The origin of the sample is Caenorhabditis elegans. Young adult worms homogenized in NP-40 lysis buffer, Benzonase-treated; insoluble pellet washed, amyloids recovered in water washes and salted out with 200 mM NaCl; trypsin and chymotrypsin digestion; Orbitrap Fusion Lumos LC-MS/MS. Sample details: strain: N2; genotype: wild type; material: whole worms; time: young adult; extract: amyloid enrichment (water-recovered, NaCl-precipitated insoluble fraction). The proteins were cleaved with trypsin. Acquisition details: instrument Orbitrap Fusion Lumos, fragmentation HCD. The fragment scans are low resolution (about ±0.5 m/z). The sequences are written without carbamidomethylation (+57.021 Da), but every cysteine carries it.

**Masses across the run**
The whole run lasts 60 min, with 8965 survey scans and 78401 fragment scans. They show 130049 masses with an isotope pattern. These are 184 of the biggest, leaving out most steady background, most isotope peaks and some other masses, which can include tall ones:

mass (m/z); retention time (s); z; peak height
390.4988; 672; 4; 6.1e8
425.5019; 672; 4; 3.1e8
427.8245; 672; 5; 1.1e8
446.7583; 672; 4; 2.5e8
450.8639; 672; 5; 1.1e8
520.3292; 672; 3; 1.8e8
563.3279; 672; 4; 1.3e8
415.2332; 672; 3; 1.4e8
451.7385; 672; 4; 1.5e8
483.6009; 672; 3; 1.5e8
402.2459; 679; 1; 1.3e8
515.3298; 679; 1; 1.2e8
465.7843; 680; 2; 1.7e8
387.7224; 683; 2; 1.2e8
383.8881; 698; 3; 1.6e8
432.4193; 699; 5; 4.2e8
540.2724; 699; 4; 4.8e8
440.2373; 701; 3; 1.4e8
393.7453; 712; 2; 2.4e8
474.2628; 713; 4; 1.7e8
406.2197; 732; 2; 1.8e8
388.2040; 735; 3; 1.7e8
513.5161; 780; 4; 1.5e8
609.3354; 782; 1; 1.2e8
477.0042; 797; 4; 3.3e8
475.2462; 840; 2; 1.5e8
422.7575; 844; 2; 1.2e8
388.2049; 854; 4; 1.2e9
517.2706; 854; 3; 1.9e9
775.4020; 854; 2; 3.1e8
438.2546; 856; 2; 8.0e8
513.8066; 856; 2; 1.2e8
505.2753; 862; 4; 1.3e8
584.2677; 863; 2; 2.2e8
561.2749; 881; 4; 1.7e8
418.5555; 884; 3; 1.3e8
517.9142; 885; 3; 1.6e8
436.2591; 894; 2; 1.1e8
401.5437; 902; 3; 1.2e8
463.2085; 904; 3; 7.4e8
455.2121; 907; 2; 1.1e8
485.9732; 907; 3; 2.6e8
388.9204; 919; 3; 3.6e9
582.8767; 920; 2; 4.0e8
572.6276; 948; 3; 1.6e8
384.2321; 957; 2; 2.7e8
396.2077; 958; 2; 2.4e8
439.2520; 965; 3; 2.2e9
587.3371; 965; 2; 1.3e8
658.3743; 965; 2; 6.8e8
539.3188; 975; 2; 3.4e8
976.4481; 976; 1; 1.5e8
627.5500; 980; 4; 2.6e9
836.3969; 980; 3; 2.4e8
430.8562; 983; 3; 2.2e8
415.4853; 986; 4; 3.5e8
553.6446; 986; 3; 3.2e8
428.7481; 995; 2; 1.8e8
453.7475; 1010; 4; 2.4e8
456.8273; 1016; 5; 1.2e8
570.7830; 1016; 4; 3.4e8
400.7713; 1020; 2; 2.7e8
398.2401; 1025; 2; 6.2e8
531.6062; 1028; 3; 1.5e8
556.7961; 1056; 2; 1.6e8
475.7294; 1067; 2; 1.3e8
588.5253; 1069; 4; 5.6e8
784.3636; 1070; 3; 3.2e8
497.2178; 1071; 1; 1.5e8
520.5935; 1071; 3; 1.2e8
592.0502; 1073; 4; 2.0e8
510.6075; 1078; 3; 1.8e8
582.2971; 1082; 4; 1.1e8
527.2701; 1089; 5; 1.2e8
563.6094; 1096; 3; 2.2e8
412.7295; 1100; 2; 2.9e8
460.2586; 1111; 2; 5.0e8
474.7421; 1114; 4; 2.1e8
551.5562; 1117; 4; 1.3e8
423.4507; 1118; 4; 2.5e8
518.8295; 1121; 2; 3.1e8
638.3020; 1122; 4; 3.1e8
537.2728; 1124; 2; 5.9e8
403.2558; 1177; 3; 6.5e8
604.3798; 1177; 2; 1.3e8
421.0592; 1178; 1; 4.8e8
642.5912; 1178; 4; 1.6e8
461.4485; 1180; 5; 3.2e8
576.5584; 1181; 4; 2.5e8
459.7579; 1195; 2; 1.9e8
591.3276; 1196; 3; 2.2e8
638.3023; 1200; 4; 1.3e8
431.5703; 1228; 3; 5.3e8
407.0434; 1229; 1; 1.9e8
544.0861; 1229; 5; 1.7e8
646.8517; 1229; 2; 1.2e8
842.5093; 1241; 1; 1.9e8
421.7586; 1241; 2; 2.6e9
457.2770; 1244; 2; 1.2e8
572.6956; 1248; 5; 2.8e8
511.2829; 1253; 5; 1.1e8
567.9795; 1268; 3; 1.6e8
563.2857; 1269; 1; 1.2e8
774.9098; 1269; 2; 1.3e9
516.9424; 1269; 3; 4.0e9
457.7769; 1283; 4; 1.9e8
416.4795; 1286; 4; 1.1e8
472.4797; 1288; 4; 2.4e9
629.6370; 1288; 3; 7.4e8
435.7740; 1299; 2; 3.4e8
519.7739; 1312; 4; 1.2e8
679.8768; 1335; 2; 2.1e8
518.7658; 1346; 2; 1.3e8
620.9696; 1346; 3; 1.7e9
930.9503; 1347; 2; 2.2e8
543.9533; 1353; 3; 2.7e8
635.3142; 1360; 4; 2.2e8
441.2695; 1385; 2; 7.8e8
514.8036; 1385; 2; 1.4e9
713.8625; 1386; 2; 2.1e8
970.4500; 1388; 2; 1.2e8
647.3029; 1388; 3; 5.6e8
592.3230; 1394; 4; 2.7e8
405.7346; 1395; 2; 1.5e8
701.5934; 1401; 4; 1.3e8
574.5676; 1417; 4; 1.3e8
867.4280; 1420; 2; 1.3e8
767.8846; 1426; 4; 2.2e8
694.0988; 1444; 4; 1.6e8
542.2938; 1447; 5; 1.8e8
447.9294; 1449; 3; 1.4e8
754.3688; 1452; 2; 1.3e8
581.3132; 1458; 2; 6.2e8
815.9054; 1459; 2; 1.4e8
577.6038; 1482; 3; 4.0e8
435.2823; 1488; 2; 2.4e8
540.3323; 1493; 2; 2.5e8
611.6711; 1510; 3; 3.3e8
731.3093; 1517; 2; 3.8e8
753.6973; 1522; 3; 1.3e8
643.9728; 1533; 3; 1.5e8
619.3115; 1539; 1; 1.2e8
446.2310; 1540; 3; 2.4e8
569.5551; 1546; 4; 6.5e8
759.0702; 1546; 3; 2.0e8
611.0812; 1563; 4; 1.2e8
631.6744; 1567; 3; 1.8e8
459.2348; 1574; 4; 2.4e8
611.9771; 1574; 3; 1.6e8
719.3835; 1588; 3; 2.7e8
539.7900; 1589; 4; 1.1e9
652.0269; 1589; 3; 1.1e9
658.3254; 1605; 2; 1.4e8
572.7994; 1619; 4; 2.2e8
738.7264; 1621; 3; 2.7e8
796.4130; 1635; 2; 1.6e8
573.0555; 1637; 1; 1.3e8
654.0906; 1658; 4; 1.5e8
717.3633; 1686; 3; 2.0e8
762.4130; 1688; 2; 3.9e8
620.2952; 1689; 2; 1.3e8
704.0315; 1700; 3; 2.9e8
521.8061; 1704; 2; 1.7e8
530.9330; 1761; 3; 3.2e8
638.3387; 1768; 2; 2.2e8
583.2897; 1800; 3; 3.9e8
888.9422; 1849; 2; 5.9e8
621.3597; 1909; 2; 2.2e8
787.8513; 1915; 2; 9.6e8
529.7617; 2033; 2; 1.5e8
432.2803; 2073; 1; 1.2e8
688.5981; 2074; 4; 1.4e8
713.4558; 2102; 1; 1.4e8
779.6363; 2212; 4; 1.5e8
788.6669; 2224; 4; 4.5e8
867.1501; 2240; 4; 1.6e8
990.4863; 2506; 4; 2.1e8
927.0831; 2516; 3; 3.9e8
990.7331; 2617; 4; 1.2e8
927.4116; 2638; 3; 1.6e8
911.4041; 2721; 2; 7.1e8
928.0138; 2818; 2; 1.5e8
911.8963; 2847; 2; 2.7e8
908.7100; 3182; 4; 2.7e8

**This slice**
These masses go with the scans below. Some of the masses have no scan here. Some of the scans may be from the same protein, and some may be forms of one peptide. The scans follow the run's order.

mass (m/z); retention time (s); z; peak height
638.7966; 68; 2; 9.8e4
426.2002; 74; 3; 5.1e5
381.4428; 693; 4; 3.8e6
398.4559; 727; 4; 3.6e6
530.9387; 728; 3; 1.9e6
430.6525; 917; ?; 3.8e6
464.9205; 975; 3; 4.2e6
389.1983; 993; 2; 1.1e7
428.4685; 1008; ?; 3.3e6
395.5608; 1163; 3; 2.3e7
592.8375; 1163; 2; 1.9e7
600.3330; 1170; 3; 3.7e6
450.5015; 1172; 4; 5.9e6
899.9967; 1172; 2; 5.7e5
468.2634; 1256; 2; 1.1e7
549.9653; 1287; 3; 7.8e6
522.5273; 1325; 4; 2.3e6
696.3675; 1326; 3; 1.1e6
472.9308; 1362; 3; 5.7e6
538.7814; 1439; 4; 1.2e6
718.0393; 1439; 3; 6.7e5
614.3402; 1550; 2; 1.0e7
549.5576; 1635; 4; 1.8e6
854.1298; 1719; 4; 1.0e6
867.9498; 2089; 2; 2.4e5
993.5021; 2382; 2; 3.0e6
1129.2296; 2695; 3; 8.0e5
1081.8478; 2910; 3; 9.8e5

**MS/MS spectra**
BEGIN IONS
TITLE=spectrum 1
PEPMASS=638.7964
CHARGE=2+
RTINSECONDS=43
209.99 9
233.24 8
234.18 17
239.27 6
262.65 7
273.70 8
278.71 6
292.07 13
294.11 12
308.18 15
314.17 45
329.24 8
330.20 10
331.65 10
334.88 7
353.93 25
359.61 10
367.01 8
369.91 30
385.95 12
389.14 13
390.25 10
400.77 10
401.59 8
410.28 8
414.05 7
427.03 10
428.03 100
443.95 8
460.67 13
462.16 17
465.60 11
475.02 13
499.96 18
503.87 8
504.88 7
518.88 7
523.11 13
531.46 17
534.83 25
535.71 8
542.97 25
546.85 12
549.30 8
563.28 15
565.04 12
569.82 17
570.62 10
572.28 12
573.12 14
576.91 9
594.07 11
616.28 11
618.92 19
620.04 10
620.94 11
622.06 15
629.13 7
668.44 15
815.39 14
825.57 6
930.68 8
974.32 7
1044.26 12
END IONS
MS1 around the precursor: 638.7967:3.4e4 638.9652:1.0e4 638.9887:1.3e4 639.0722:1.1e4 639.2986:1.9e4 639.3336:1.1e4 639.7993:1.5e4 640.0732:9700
Assignment: MTNDFHNNKR
Confidence in the match: confident, 99%
Alternatives: -
Source protein: Small ribosomal subunit protein eS17 (rps-17, O01692)
Fragment annotation: {"531.46": "y4", "462.16": "b4", "668.44": "y5", "815.39": "y6", "330.20": "b3-17", "329.24": "b3-18", "233.24": "b2", "334.88": "y5(2+)", "974.32": "b8"}

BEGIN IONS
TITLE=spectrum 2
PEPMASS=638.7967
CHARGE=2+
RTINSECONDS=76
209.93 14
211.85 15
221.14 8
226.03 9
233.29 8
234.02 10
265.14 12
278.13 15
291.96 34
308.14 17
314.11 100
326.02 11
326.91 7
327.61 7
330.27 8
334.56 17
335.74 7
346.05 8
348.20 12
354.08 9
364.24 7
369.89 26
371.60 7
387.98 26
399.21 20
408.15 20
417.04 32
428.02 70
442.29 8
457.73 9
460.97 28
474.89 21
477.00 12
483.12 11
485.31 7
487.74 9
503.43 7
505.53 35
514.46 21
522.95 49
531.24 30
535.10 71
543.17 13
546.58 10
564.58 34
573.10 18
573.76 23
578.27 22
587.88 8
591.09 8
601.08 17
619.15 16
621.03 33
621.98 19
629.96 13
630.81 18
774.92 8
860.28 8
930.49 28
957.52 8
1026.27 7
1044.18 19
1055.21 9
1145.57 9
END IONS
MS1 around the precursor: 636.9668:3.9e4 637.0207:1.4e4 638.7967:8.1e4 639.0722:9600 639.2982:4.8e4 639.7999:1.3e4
Assignment: MTNDFHNNKR
Confidence in the match: confident, 99%
Alternatives: -
Source protein: Small ribosomal subunit protein eS17 (rps-17, O01692)
Fragment annotation: {"522.95": "y8(2+)", "417.04": "y3", "531.24": "y4", "930.49": "y7", "408.15": "y6(2+)", "399.21": "y3-18", "1044.18": "y8", "573.10": "y9(2+)", "334.56": "y5(2+)", "629.96": "p-18(2+)", "487.74": "b8(2+)", "1145.57": "y9", "591.09": "b5-18", "860.28": "b7", "1026.27": "y8-18"}

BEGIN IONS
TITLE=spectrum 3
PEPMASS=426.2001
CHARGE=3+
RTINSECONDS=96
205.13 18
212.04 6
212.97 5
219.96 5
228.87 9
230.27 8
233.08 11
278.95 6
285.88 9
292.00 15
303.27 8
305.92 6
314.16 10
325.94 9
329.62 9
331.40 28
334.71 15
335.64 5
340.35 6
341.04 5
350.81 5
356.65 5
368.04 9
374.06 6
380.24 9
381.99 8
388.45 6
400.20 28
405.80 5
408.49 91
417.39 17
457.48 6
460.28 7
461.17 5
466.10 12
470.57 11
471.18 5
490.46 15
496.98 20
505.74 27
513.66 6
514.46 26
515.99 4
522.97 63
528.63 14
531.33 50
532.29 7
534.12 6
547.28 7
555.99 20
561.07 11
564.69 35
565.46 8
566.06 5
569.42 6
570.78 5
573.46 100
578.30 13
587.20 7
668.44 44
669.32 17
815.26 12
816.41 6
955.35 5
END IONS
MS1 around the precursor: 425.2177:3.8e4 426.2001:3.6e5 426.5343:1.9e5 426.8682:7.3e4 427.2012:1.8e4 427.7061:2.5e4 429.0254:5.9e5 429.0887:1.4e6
Same neutral mass as scan 1, in a different charge state. The peaks in common include scan 1's b2, y4, y5, y5(2+) and y6.
Assignment: MTNDFHNNKR
Confidence in the match: confident, 99%
Alternatives: -
Source protein: Small ribosomal subunit protein eS17 (rps-17, O01692)
Fragment annotation: {"573.46": "y9(2+)", "408.49": "y6(2+)", "522.97": "y8(2+)", "531.33": "y4", "668.44": "y5", "205.13": "a2", "669.32": "y5+i", "417.39": "y3", "334.71": "y5(2+)", "466.10": "y7(2+)", "815.26": "y6", "233.08": "b2", "303.27": "y2", "532.29": "y4+i", "816.41": "y6+i"}

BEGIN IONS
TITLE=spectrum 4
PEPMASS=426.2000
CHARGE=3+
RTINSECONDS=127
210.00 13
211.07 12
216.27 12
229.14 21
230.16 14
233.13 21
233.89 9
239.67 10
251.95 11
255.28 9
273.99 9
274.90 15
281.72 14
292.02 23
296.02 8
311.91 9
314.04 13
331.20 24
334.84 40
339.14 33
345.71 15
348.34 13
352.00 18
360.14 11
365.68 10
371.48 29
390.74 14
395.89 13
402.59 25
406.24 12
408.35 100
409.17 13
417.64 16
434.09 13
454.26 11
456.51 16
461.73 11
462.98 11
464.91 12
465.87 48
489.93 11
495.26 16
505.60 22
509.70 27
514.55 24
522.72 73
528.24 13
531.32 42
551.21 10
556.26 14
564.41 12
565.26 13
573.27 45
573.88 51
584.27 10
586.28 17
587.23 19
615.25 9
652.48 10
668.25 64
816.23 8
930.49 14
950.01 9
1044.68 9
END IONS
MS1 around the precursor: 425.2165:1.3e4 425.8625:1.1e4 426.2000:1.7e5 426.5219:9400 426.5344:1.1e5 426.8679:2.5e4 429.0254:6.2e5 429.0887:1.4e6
Same neutral mass as scan 1, at another charge. The peaks in common include scan 1's b2, y4, y5 and y5(2+).
Assignment: MTNDFHNNKR
Confidence in the match: confident, 99%
Alternatives: -
Source protein: Small ribosomal subunit protein eS17 (rps-17, O01692)
Fragment annotation: {"408.35": "y6(2+)", "522.72": "y8(2+)", "668.25": "y5", "465.87": "y7(2+)", "573.27": "y9(2+)", "531.32": "y4", "334.84": "y5(2+)", "233.13": "b2", "930.49": "y7", "1044.68": "y8"}

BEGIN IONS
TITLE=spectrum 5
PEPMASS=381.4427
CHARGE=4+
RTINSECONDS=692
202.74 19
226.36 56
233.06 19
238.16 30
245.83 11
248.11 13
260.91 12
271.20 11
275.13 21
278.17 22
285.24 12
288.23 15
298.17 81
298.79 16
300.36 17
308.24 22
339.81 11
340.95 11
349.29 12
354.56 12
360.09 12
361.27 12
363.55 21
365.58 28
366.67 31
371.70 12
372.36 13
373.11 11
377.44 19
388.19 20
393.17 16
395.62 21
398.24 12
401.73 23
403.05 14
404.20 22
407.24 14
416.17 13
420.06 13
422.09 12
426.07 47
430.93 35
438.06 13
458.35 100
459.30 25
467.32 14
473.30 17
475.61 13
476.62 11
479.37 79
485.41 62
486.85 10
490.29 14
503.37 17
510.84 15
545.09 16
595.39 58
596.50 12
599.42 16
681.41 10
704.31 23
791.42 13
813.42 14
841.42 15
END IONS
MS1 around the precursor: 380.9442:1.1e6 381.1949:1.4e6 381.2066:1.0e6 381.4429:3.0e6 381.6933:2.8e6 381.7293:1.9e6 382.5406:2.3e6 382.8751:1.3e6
Assignment: SCRVCAGHHGLIR
Confidence in the match: confident, 99%
Alternatives: -
Source protein: Small ribosomal subunit protein uS14 (rps-29, P90983)
Fragment annotation: {"458.35": "y4", "298.17": "y5(2+)", "479.37": "y12(3+)", "595.39": "y5", "426.07": "y11(3+)", "430.93": "y8(2+)", "366.67": "y6(2+)", "459.30": "y4+i", "404.20": "b3", "202.74": "b3(2+)", "503.37": "b4", "288.23": "y2", "510.84": "y9(2+)", "791.42": "b7", "248.11": "b2", "596.50": "y5+i"}

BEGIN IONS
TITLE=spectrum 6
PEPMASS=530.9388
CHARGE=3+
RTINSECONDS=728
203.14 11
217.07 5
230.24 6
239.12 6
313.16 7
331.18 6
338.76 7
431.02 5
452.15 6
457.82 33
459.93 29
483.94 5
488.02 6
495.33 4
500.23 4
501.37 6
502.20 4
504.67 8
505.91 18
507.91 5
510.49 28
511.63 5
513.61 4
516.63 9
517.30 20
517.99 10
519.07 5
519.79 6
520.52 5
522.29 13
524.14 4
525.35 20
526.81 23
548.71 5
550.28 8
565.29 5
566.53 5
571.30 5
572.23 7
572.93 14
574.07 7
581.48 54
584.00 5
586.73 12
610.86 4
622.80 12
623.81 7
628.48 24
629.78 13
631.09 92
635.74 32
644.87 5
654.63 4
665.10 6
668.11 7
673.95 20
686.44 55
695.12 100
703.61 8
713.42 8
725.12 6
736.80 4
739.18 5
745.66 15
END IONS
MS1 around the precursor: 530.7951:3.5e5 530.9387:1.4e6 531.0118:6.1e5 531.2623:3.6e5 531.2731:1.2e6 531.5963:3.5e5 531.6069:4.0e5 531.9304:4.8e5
Assignment: TTQVQDIEGCKRR
Confidence in the match: confident, 99%
Alternatives: -
Source protein: Peptidase M16 N-terminal domain-containing protein (ucr-2.3, Q9TZ33)
Fragment annotation: {"695.12": "y11(2+)", "631.09": "y10(2+) or b11(2+)", "581.48": "y9(2+)", "459.93": "y7(2+)", "517.30": "y8(2+)", "745.66": "y12(2+)", "203.14": "b2"}

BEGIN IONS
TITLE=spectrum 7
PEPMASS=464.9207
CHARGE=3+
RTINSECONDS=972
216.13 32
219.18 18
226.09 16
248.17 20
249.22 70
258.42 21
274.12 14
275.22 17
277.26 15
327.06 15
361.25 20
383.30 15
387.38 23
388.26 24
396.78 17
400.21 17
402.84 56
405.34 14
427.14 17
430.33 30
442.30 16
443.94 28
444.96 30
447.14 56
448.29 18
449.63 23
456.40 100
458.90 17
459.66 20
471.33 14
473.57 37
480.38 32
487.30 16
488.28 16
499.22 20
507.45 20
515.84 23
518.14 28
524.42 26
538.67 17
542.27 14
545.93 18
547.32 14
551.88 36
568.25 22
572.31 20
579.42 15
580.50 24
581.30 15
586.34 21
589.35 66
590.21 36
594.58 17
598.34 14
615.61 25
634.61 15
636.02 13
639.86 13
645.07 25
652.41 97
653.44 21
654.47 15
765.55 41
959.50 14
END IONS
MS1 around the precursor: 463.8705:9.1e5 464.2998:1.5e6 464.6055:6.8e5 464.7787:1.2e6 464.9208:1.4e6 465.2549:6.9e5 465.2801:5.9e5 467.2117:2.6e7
Assignment: SQFATDKQVLQK
Confidence in the match: confident, 99%
Alternatives: -
Source protein: Glutamine synthetase (gln-3, Q9U307)
Fragment annotation: {"589.35": "y10(2+)", "216.13": "b2", "480.38": "y8(2+)", "444.96": "b8-18(2+)", "388.26": "y3", "515.84": "y9(2+)", "275.22": "y2", "487.30": "y4", "959.50": "y8", "598.34": "y5-17"}

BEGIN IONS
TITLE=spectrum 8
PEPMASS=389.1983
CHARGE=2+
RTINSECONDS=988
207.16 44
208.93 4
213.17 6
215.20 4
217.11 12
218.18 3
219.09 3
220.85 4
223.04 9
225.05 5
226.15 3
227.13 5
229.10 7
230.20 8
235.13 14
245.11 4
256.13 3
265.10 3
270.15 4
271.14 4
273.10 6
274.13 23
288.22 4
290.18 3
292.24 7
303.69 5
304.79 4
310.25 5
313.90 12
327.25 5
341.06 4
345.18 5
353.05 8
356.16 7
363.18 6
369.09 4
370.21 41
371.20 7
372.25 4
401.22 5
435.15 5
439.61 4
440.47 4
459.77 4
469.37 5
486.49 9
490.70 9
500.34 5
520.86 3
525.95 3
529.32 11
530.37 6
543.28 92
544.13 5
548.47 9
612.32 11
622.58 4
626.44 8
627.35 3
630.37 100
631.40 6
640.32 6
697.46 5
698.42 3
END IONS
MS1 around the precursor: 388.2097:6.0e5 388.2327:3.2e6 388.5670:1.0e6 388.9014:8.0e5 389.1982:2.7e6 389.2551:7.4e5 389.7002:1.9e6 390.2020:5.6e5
Assignment: FSGVPDR
Confidence in the match: tentative, 60%
Alternatives: -
Fragment annotation: {"630.37": "y6", "543.28": "y5", "207.16": "a2", "370.21": "y3-17", "274.13": "b3-18", "235.13": "b2", "217.11": "b2-18", "612.32": "y6-18", "486.49": "y4", "292.24": "b3", "371.20": "y3-17+i", "631.40": "y6+i", "544.13": "y5+i", "290.18": "y2"}

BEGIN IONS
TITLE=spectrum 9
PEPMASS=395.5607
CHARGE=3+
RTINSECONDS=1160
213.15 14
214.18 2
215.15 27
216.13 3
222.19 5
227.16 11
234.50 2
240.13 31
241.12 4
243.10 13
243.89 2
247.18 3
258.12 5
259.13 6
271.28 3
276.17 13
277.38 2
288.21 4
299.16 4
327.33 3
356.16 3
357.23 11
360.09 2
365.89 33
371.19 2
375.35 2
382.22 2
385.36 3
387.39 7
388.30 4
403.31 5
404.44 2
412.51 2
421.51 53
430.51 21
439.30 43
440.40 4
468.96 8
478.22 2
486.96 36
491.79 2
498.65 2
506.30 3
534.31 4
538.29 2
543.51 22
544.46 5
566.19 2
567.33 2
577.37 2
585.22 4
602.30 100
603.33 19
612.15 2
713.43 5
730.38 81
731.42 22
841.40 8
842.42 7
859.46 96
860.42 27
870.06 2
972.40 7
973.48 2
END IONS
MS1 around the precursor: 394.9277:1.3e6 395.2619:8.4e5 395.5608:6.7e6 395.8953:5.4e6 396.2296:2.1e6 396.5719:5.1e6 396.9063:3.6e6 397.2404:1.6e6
Assignment: VLIEKYYTR
Confidence in the match: confident, 99%
Alternatives: -
Source protein: Small ribosomal subunit protein eS17 (rps-17, O01692)
Fragment annotation: {"602.30": "y4", "859.46": "y6", "730.38": "y5", "439.30": "y3", "486.96": "y7(2+)", "365.89": "y5(2+)", "860.42": "y6+i", "543.51": "y8(2+)", "731.42": "y5+i", "430.51": "y6(2+)", "603.33": "y4+i", "213.15": "b2", "276.17": "y2", "841.40": "y6-18", "259.13": "y2-17", "258.12": "y2-18", "440.40": "y3+i", "585.22": "y4-17"}

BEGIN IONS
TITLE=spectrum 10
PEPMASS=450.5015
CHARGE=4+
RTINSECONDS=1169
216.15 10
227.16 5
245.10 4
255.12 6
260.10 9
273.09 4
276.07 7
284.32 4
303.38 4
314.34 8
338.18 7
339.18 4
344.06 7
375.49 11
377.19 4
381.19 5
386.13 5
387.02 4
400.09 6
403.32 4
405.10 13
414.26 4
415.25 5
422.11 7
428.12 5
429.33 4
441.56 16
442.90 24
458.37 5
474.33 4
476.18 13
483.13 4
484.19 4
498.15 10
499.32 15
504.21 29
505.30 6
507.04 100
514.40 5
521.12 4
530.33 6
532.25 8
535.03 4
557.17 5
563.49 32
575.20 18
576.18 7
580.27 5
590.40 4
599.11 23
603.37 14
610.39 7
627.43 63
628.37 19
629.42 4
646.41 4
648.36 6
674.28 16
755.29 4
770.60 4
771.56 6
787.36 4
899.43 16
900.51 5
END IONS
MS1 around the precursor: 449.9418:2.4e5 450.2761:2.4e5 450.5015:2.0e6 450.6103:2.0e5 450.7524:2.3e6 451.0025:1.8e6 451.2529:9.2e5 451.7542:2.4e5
Assignment: VCDEVAIIGSKPLRNK
Confidence in the match: confident, 99%
Alternatives: -
Source protein: Small ribosomal subunit protein eS17 (rps-17, O01692)
Fragment annotation: {"507.04": "y9(2+)", "627.43": "y5", "563.49": "y10(2+)", "504.21": "b4", "599.11": "y11(2+)", "628.37": "y5+i", "575.20": "a5", "674.28": "b6", "899.43": "y8", "603.37": "b5", "476.18": "a4", "260.10": "b2", "610.39": "y5-17", "505.30": "b4+i", "530.33": "y4", "787.36": "b7"}

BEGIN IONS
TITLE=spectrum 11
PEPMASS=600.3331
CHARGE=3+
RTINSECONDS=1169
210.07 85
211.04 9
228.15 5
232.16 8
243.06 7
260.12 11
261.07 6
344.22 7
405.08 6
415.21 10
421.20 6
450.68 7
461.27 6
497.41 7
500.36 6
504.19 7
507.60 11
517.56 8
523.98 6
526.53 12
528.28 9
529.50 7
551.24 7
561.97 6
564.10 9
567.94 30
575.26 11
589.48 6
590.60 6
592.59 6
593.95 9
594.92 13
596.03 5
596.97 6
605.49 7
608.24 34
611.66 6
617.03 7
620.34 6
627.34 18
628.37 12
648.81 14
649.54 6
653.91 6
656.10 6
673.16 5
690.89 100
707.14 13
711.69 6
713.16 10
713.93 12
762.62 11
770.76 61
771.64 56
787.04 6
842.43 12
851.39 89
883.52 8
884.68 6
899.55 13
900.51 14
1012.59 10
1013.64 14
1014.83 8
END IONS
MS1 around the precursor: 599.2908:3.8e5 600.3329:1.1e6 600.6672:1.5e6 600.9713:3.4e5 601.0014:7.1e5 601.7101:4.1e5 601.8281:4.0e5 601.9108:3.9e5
The same neutral mass as scan 10, in a different charge state and at about the same time. Shared peaks include that scan's b2, b4, y5 and y8.
Assignment: VCDEVAIIGSKPLRNK
Confidence in the match: confident, 99%
Alternatives: -
Source protein: Small ribosomal subunit protein eS17 (rps-17, O01692)
Fragment annotation: {"770.76": "y14(2+)", "627.34": "y5", "900.51": "b8", "648.81": "y12(2+)", "899.55": "y8", "842.43": "y7", "575.26": "a5", "260.12": "b2", "1012.59": "y9", "713.16": "y13(2+)", "232.16": "a2", "504.19": "b4"}

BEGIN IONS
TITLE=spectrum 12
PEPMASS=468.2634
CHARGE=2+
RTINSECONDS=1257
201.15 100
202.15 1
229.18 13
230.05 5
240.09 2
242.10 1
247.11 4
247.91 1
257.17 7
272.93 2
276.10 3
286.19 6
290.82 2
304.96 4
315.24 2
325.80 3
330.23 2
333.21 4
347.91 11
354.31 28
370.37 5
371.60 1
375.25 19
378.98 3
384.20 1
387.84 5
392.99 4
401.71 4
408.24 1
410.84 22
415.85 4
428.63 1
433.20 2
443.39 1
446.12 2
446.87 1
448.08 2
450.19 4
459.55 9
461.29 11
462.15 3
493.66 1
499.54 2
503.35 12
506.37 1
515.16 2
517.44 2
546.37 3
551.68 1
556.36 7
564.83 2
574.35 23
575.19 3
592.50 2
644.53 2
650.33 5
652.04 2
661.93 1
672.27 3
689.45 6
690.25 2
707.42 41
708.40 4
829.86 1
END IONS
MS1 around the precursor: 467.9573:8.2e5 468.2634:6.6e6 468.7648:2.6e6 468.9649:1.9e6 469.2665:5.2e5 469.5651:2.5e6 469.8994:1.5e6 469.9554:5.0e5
Assignment: DIGFKKLD
Confidence in the match: confident, 99%
Alternatives: -
Source protein: Small ribosomal subunit protein uS14 (rps-29, P90983)
Fragment annotation: {"201.15": "a2", "707.42": "y6", "354.31": "y6(2+)", "410.84": "y7(2+)", "375.25": "y3", "229.18": "b2", "503.35": "y4", "459.55": "p-18(2+)", "286.19": "b3", "650.33": "y5", "708.40": "y6+i", "247.11": "y2", "325.80": "y5(2+)", "433.20": "b4"}

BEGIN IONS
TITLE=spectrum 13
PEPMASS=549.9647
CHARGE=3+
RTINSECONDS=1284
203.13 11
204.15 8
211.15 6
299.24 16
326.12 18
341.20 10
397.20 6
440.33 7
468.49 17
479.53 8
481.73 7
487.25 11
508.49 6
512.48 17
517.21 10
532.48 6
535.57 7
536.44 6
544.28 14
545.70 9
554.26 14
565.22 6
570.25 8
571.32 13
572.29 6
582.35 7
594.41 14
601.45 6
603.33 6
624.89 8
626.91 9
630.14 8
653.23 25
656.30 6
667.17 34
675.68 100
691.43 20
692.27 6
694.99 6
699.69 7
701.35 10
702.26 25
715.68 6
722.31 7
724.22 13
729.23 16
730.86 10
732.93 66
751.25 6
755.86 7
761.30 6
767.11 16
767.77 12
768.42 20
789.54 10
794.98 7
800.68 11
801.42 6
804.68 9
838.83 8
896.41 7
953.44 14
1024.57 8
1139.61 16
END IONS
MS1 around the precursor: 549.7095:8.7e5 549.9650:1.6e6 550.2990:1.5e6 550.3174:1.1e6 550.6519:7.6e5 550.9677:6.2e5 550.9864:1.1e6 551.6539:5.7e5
Assignment: LGQPLDAGQTLNVHGK
Confidence in the match: confident, 99%
Alternatives: -
Source protein: Galectin (lec-4, Q18625)
Fragment annotation: {"675.68": "y13(2+)", "667.17": "y6", "768.42": "y7", "512.48": "y15(3+) or y10(2+)", "1139.61": "y11", "299.24": "b3", "554.26": "y5", "953.44": "y9", "544.28": "p-18(3+)", "767.77": "y15(2+)", "341.20": "y3", "626.91": "y12(2+)", "570.25": "y11(2+)", "1024.57": "y10", "896.41": "y8", "440.33": "y4"}

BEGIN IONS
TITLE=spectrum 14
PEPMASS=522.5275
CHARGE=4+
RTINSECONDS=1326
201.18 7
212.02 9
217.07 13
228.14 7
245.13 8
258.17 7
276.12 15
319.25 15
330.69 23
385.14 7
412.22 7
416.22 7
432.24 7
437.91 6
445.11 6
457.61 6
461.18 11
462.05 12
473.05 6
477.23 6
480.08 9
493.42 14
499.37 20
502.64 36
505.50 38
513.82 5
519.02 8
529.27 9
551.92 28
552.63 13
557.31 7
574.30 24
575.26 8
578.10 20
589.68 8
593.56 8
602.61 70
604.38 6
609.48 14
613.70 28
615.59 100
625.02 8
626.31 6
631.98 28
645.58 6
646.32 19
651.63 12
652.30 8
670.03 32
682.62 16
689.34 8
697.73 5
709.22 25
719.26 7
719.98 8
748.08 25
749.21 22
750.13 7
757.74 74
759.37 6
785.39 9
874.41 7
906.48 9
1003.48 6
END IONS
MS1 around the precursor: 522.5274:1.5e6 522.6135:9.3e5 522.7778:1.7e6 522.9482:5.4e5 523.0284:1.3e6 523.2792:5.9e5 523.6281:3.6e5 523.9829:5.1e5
Assignment: AAGFNLPNVTVEDQGKNKGK
Confidence in the match: fairly confident, 90%
Alternatives: -
Source protein: Small ribosomal subunit protein eS17 (rps-17, O01692)
Fragment annotation: {"757.74": "y14(2+) or b15(2+)", "602.61": "y11(2+)", "505.50": "y14(3+)", "502.64": "y9(2+)", "551.92": "y10(2+)", "709.22": "y13(2+)", "574.30": "y5 or b6", "493.42": "b10(2+)", "461.18": "b5", "785.39": "b8", "652.30": "y12(2+)", "719.98": "b14-18(2+)", "874.41": "y8", "1003.48": "y9", "437.91": "y8(2+)", "759.37": "y7"}

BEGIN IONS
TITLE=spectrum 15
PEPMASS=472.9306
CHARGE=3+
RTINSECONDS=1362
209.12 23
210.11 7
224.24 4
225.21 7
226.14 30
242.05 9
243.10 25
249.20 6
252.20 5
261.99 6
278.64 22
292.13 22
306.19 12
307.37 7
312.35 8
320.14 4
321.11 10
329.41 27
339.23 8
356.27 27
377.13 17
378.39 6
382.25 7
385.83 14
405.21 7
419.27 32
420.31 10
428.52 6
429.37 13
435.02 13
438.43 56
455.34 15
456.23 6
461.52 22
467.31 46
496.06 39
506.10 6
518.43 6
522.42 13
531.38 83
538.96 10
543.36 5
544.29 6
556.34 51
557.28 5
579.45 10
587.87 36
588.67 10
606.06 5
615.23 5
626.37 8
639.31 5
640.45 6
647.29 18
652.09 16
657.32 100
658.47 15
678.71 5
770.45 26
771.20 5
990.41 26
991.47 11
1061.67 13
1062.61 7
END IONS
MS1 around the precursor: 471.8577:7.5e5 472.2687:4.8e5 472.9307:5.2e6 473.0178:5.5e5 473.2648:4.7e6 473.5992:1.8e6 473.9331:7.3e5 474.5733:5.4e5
Assignment: NKIAGYITHLMR
Confidence in the match: confident, 99%
Alternatives: -
Source protein: Small ribosomal subunit protein eS17 (rps-17, O01692)
Fragment annotation: {"657.32": "y5", "531.38": "y9(2+)", "556.34": "y4", "496.06": "y8(2+)", "587.87": "y10(2+)", "419.27": "y3", "226.14": "b2-17", "329.41": "y5(2+)", "356.27": "b3", "990.41": "y8", "770.45": "y6", "243.10": "b2", "278.64": "y4(2+)", "647.29": "b6", "652.09": "y11(2+)", "658.47": "y5+i", "385.83": "y6(2+)", "1061.67": "y9", "522.42": "y9-18(2+)", "435.02": "y11(3+)", "306.19": "y2", "991.47": "y8+i", "420.31": "y3+i", "339.23": "b3-17", "1062.61": "y9+i", "225.21": "b2-18", "557.28": "y4+i", "639.31": "y5-18"}

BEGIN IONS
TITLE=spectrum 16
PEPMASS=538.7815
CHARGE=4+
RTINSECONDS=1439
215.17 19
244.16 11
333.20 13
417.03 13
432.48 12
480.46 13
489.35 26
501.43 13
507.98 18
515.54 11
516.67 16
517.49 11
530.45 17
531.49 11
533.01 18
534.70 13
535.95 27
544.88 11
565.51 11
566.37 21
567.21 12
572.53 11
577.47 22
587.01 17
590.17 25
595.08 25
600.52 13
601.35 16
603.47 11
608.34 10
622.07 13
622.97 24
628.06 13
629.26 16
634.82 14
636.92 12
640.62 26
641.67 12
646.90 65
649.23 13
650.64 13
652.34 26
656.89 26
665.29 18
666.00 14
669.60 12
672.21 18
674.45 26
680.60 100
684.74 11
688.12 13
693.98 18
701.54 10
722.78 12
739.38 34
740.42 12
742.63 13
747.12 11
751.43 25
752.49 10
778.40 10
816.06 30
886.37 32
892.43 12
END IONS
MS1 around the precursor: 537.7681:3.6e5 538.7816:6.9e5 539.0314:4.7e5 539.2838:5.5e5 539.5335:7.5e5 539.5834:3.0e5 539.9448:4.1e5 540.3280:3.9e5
Assignment: LTGLHETASIDKFSYGVASR
Confidence in the match: confident, 99%
Alternatives: -
Source protein: Glutamine synthetase (gln-3, Q9U307)
Fragment annotation: {"680.60": "y19(3+)", "646.90": "y18(3+)", "739.38": "y7", "886.37": "y8", "816.06": "y15(2+)", "489.35": "y5", "652.34": "y6", "215.17": "b2", "665.29": "y12(2+)", "622.07": "y11(2+)", "333.20": "y3", "892.43": "b9-18", "740.42": "y7+i", "565.51": "y10(2+)", "244.16": "a3 or y2-18"}

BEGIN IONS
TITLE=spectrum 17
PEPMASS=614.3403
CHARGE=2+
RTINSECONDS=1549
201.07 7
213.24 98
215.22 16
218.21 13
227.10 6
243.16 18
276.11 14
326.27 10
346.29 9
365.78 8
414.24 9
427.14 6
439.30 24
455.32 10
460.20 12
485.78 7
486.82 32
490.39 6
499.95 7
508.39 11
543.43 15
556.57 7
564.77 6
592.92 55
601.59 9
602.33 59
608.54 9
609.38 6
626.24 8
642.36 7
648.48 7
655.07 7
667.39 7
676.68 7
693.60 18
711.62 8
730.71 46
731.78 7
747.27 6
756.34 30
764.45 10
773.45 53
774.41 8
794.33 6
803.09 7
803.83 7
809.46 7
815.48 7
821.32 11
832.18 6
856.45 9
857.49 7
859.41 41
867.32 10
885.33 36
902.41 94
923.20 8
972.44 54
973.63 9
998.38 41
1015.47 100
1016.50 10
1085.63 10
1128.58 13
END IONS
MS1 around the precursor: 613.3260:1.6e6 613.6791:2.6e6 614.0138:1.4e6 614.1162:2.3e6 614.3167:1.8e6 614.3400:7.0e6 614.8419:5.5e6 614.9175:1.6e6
Against scan 9, this peptide measures about 43.01 Da heavier. Recurring here: scan 9's b2, y2, y3 and y4. Moved by the same mass, divided by the ion's charge: scan 9's y5 to 773.45, y6 to 902.41, y7(2+) to 508.39, y8(2+) to 564.77.
Assignment: VLIEK[+43.0058]YYTR
Confidence in the match: fairly confident, 90%
Alternatives: -
Source protein: Small ribosomal subunit protein eS17 (rps-17, O01692)
Fragment annotation: {"1015.47": "y7", "213.24": "b2", "902.41": "y6", "602.33": "y4", "773.45": "y5", "439.30": "y3", "276.11": "y2", "1128.58": "y8", "508.39": "y7(2+)", "326.27": "b3", "455.32": "b4", "1016.50": "y7+i", "608.54": "b5-18", "774.41": "y5+i", "626.24": "b5", "564.77": "y8(2+)"}

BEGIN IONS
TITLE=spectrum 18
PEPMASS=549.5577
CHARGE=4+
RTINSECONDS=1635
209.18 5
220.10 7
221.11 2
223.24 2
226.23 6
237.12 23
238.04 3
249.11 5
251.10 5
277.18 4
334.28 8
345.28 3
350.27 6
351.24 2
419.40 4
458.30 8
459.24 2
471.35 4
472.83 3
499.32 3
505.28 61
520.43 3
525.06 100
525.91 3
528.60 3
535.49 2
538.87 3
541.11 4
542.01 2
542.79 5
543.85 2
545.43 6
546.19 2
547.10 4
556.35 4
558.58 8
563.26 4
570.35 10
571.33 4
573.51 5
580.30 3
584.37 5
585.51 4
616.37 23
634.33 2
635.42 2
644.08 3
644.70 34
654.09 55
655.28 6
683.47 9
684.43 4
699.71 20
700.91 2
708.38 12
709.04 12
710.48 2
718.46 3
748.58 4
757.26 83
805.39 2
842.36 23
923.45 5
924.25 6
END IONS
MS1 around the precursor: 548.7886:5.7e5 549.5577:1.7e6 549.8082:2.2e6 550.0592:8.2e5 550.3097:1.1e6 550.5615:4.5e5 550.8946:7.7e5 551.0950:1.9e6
Assignment: VHLYGIPKGDRWSLDLVAR
Confidence in the match: confident, 99%
Alternatives: -
Source protein: Galectin (lec-4, Q18625)
Fragment annotation: {"757.26": "y13(2+)", "505.28": "y13(3+)", "654.09": "y17(3+)", "644.70": "y11(2+)", "237.12": "b2", "842.36": "y15(2+)", "699.71": "y18(3+) or y12-18(2+)", "708.38": "y12(2+)", "570.35": "b5", "683.47": "b6", "558.58": "y9(2+)", "458.30": "y4", "350.27": "b3", "573.51": "y5", "209.18": "a2", "571.33": "b5+i", "684.43": "b6+i", "345.28": "y3", "351.24": "b3+i", "459.24": "y4+i"}

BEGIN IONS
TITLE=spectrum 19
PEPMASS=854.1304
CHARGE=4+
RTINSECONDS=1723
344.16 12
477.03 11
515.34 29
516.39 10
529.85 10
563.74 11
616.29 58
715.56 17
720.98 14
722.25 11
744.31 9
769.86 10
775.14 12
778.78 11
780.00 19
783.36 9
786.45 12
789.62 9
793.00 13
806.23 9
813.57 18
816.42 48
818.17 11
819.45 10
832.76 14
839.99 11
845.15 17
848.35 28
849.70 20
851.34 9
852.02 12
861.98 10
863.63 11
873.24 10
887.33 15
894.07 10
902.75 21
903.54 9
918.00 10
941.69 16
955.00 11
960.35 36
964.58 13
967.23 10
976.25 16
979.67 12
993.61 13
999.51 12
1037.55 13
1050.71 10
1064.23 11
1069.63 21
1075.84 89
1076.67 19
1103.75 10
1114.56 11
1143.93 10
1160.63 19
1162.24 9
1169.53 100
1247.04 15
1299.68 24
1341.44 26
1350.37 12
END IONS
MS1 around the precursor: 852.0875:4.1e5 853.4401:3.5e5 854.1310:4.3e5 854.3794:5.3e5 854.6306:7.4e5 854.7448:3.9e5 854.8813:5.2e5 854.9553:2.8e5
Assignment: STDDDGYGYFEDRRPSSNCDPYTVTGALVR
Confidence in the match: fairly confident, 90%
Alternatives: -
Source protein: Glutamine synthetase (gln-3, Q9U307)
Fragment annotation: {"1169.53": "b20(2+)", "1075.84": "y28(3+)", "616.29": "y6", "816.42": "y8", "515.34": "y5", "1299.68": "b22(2+)", "849.70": "p-18(4+)", "1160.63": "b20-18(2+)", "715.56": "y7", "1350.37": "b23(2+)", "979.67": "y9", "722.25": "y19(3+)", "516.39": "y5+i"}

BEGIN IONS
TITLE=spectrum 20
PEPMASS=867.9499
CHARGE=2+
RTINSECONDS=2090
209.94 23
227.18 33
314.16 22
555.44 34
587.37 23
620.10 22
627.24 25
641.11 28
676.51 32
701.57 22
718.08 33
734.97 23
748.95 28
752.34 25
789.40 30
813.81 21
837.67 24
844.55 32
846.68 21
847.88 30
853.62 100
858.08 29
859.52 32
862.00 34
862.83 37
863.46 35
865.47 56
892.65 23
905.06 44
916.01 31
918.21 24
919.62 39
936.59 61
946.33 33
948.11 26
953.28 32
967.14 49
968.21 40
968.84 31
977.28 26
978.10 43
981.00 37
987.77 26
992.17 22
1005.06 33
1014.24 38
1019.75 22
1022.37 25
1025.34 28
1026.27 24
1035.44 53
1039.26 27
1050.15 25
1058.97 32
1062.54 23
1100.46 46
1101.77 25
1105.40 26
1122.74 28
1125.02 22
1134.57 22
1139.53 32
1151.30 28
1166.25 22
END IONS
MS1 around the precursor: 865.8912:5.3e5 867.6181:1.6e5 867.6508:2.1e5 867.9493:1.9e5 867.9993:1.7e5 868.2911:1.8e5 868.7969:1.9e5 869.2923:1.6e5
Assignment: LLSGDDVVFLNQADTK
Confidence in the match: fairly confident, 90%
Alternatives: -
Source protein: LRRCT domain-containing protein (lron-8, Q9N5D7)
Fragment annotation: {"936.59": "y8", "1035.44": "y9", "227.18": "b2", "946.33": "b9", "676.51": "y6", "789.40": "y7", "314.16": "b3", "1134.57": "y10"}

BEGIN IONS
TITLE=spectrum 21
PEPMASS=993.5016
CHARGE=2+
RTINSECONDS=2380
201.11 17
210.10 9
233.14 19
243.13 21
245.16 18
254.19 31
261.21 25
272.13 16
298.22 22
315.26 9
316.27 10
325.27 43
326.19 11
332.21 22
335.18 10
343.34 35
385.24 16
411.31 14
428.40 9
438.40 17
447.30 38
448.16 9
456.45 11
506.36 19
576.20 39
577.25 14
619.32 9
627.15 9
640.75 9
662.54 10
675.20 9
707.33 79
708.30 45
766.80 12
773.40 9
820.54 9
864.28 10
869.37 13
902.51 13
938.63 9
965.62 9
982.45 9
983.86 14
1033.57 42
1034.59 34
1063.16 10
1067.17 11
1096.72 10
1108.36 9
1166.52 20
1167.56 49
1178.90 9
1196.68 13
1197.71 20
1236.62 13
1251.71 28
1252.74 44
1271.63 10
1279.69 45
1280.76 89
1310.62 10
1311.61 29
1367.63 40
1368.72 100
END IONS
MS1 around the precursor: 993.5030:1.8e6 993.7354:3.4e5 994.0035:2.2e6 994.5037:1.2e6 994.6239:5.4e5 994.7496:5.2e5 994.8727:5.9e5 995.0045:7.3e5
Assignment: LAISAYGNYGRIPYADEL
Confidence in the match: confident, 99%
Alternatives: -
Source protein: Peptidase M16 N-terminal domain-containing protein (ucr-2.3, Q9TZ33)
Fragment annotation: {"707.33": "y6", "1279.69": "b12", "708.30": "y6+i", "1033.57": "y9", "1367.63": "y12", "447.30": "y4", "1034.59": "y9+i", "1251.71": "a12", "261.21": "y2", "298.22": "b3", "243.13": "y2-18", "1166.52": "b11", "385.24": "b4", "1196.68": "y10", "1310.62": "y11", "619.32": "b6", "448.16": "y4+i", "820.54": "y7", "773.40": "b8-17"}

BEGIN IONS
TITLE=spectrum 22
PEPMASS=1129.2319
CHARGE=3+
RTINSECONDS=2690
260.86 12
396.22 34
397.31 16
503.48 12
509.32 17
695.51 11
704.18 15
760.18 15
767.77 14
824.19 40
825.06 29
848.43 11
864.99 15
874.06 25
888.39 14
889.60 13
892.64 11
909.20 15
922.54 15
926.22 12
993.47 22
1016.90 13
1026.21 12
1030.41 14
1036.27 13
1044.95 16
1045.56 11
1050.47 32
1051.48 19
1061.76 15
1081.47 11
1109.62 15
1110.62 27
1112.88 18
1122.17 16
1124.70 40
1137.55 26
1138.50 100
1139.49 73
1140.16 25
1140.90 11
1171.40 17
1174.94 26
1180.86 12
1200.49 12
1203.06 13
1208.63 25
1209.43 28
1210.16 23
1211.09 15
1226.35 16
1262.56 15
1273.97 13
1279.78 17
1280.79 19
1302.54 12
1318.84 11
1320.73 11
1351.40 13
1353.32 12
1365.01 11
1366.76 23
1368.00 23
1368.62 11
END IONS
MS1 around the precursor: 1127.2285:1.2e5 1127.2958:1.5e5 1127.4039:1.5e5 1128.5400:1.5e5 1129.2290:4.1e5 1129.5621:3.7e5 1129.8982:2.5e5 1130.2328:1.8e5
Assignment: NFVGRDAQSYPGLQLVWSSAASGANLNSFATR at M+1
Confidence in the match: fairly confident, 85%
Alternatives: -
Source protein: Peptidase M16 N-terminal domain-containing protein (ucr-2.3, Q9TZ33)
Fragment annotation: {"1138.50": "b10", "1139.49": "b10+i", "1124.70": "b21(2+)", "824.19": "b15(2+)", "1050.47": "y10", "1137.55": "y11", "1208.63": "y12", "1366.76": "y14", "993.47": "y9", "1051.48": "y10+i", "1262.56": "y13-17", "922.54": "y8", "888.39": "b8"}

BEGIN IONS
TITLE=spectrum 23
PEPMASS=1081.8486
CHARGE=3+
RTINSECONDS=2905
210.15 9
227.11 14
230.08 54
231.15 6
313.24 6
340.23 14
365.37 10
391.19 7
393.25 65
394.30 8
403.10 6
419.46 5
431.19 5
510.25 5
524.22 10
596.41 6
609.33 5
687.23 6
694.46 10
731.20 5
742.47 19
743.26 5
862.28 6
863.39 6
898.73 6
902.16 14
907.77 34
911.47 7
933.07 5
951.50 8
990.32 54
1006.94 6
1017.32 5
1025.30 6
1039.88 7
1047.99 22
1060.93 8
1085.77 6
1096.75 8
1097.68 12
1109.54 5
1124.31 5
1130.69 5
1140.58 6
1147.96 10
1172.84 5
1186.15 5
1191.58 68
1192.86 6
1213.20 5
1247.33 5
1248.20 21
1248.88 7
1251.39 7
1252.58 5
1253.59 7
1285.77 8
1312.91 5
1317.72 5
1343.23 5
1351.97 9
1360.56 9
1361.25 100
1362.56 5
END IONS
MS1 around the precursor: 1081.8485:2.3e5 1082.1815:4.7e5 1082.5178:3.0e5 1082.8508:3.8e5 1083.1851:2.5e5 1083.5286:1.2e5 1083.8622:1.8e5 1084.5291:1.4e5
Assignment: DNYMPEISTVDPSQLTSIKVDTDTSDMLK
Confidence in the match: confident, 99%
Alternatives: -
Source protein: Small ribosomal subunit protein eS17 (rps-17, O01692)
Fragment annotation: {"1191.58": "y22(2+)", "393.25": "b3", "230.08": "b2", "990.32": "y18(2+)", "907.77": "y25(3+)", "1047.99": "y19(2+)", "694.46": "y6", "524.22": "b4", "1147.96": "y21(2+)", "365.37": "a3", "1360.56": "y25(2+) or b25-18(2+)", "1351.97": "y25-18(2+)", "394.30": "b3+i", "391.19": "y3", "863.39": "b7", "1362.56": "b12"}

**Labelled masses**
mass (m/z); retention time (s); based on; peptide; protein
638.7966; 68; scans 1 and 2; MTNDFHNNKR; rps-17
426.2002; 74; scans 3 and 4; MTNDFHNNKR; rps-17
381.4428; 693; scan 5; SCRVCAGHHGLIR; rps-29
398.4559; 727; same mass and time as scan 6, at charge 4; TTQVQDIEGCKRR; ucr-2.3
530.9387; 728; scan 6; TTQVQDIEGCKRR; ucr-2.3
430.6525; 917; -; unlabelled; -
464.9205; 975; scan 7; SQFATDKQVLQK; gln-3
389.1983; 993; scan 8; FSGVPDR (uncertain); -
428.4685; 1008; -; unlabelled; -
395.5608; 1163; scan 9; VLIEKYYTR; rps-17
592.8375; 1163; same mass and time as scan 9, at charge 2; VLIEKYYTR; rps-17
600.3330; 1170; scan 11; VCDEVAIIGSKPLRNK; rps-17
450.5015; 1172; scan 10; VCDEVAIIGSKPLRNK; rps-17
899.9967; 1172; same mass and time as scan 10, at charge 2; VCDEVAIIGSKPLRNK; rps-17
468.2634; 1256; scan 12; DIGFKKLD; rps-29
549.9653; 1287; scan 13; LGQPLDAGQTLNVHGK; lec-4
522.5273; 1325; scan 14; AAGFNLPNVTVEDQGKNKGK; rps-17
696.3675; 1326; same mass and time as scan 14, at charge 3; AAGFNLPNVTVEDQGKNKGK; rps-17
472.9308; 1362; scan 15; NKIAGYITHLMR; rps-17
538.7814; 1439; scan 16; LTGLHETASIDKFSYGVASR; gln-3
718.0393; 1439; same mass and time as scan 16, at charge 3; LTGLHETASIDKFSYGVASR; gln-3
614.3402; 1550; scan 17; VLIEK[+43.0058]YYTR; rps-17
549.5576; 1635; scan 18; VHLYGIPKGDRWSLDLVAR; lec-4
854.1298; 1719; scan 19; STDDDGYGYFEDRRPSSNCDPYTVTGALVR; gln-3
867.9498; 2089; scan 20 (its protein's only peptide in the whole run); LLSGDDVVFLNQADTK; lron-8 (rests on one peptide)
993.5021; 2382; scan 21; LAISAYGNYGRIPYADEL; ucr-2.3
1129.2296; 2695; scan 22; NFVGRDAQSYPGLQLVWSSAASGANLNSFATR at M+1; ucr-2.3
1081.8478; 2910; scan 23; DNYMPEISTVDPSQLTSIKVDTDTSDMLK; rps-17

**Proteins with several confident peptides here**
- Scans 1, 2, 3, 4, 9, 10, 11, 14, 15, 17 and 23: 6 peptides of Small ribosomal subunit protein eS17 (rps-17, O01692). These scans cover residues 15-59 and 82-130 of its 130 residues.
- Scans 5 and 12: 2 peptides of Small ribosomal subunit protein uS14 (rps-29, P90983). These scans cover residues 20-32 and 49-56 of its 56 residues.
- Scans 6, 21 and 22: 3 peptides of Peptidase M16 N-terminal domain-containing protein (ucr-2.3, Q9TZ33). These scans cover residues 68-99, 342-354 and 410-427 of its 427 residues.
- Scans 7, 16 and 19: 3 peptides of Glutamine synthetase (gln-3, Q9U307). These scans cover residues 10-21, 305-324 and 333-362 of its 388 residues.
- Scans 13 and 18: 2 peptides of Galectin (lec-4, Q18625). These scans cover residues 18-33 and 169-187 of its 283 residues.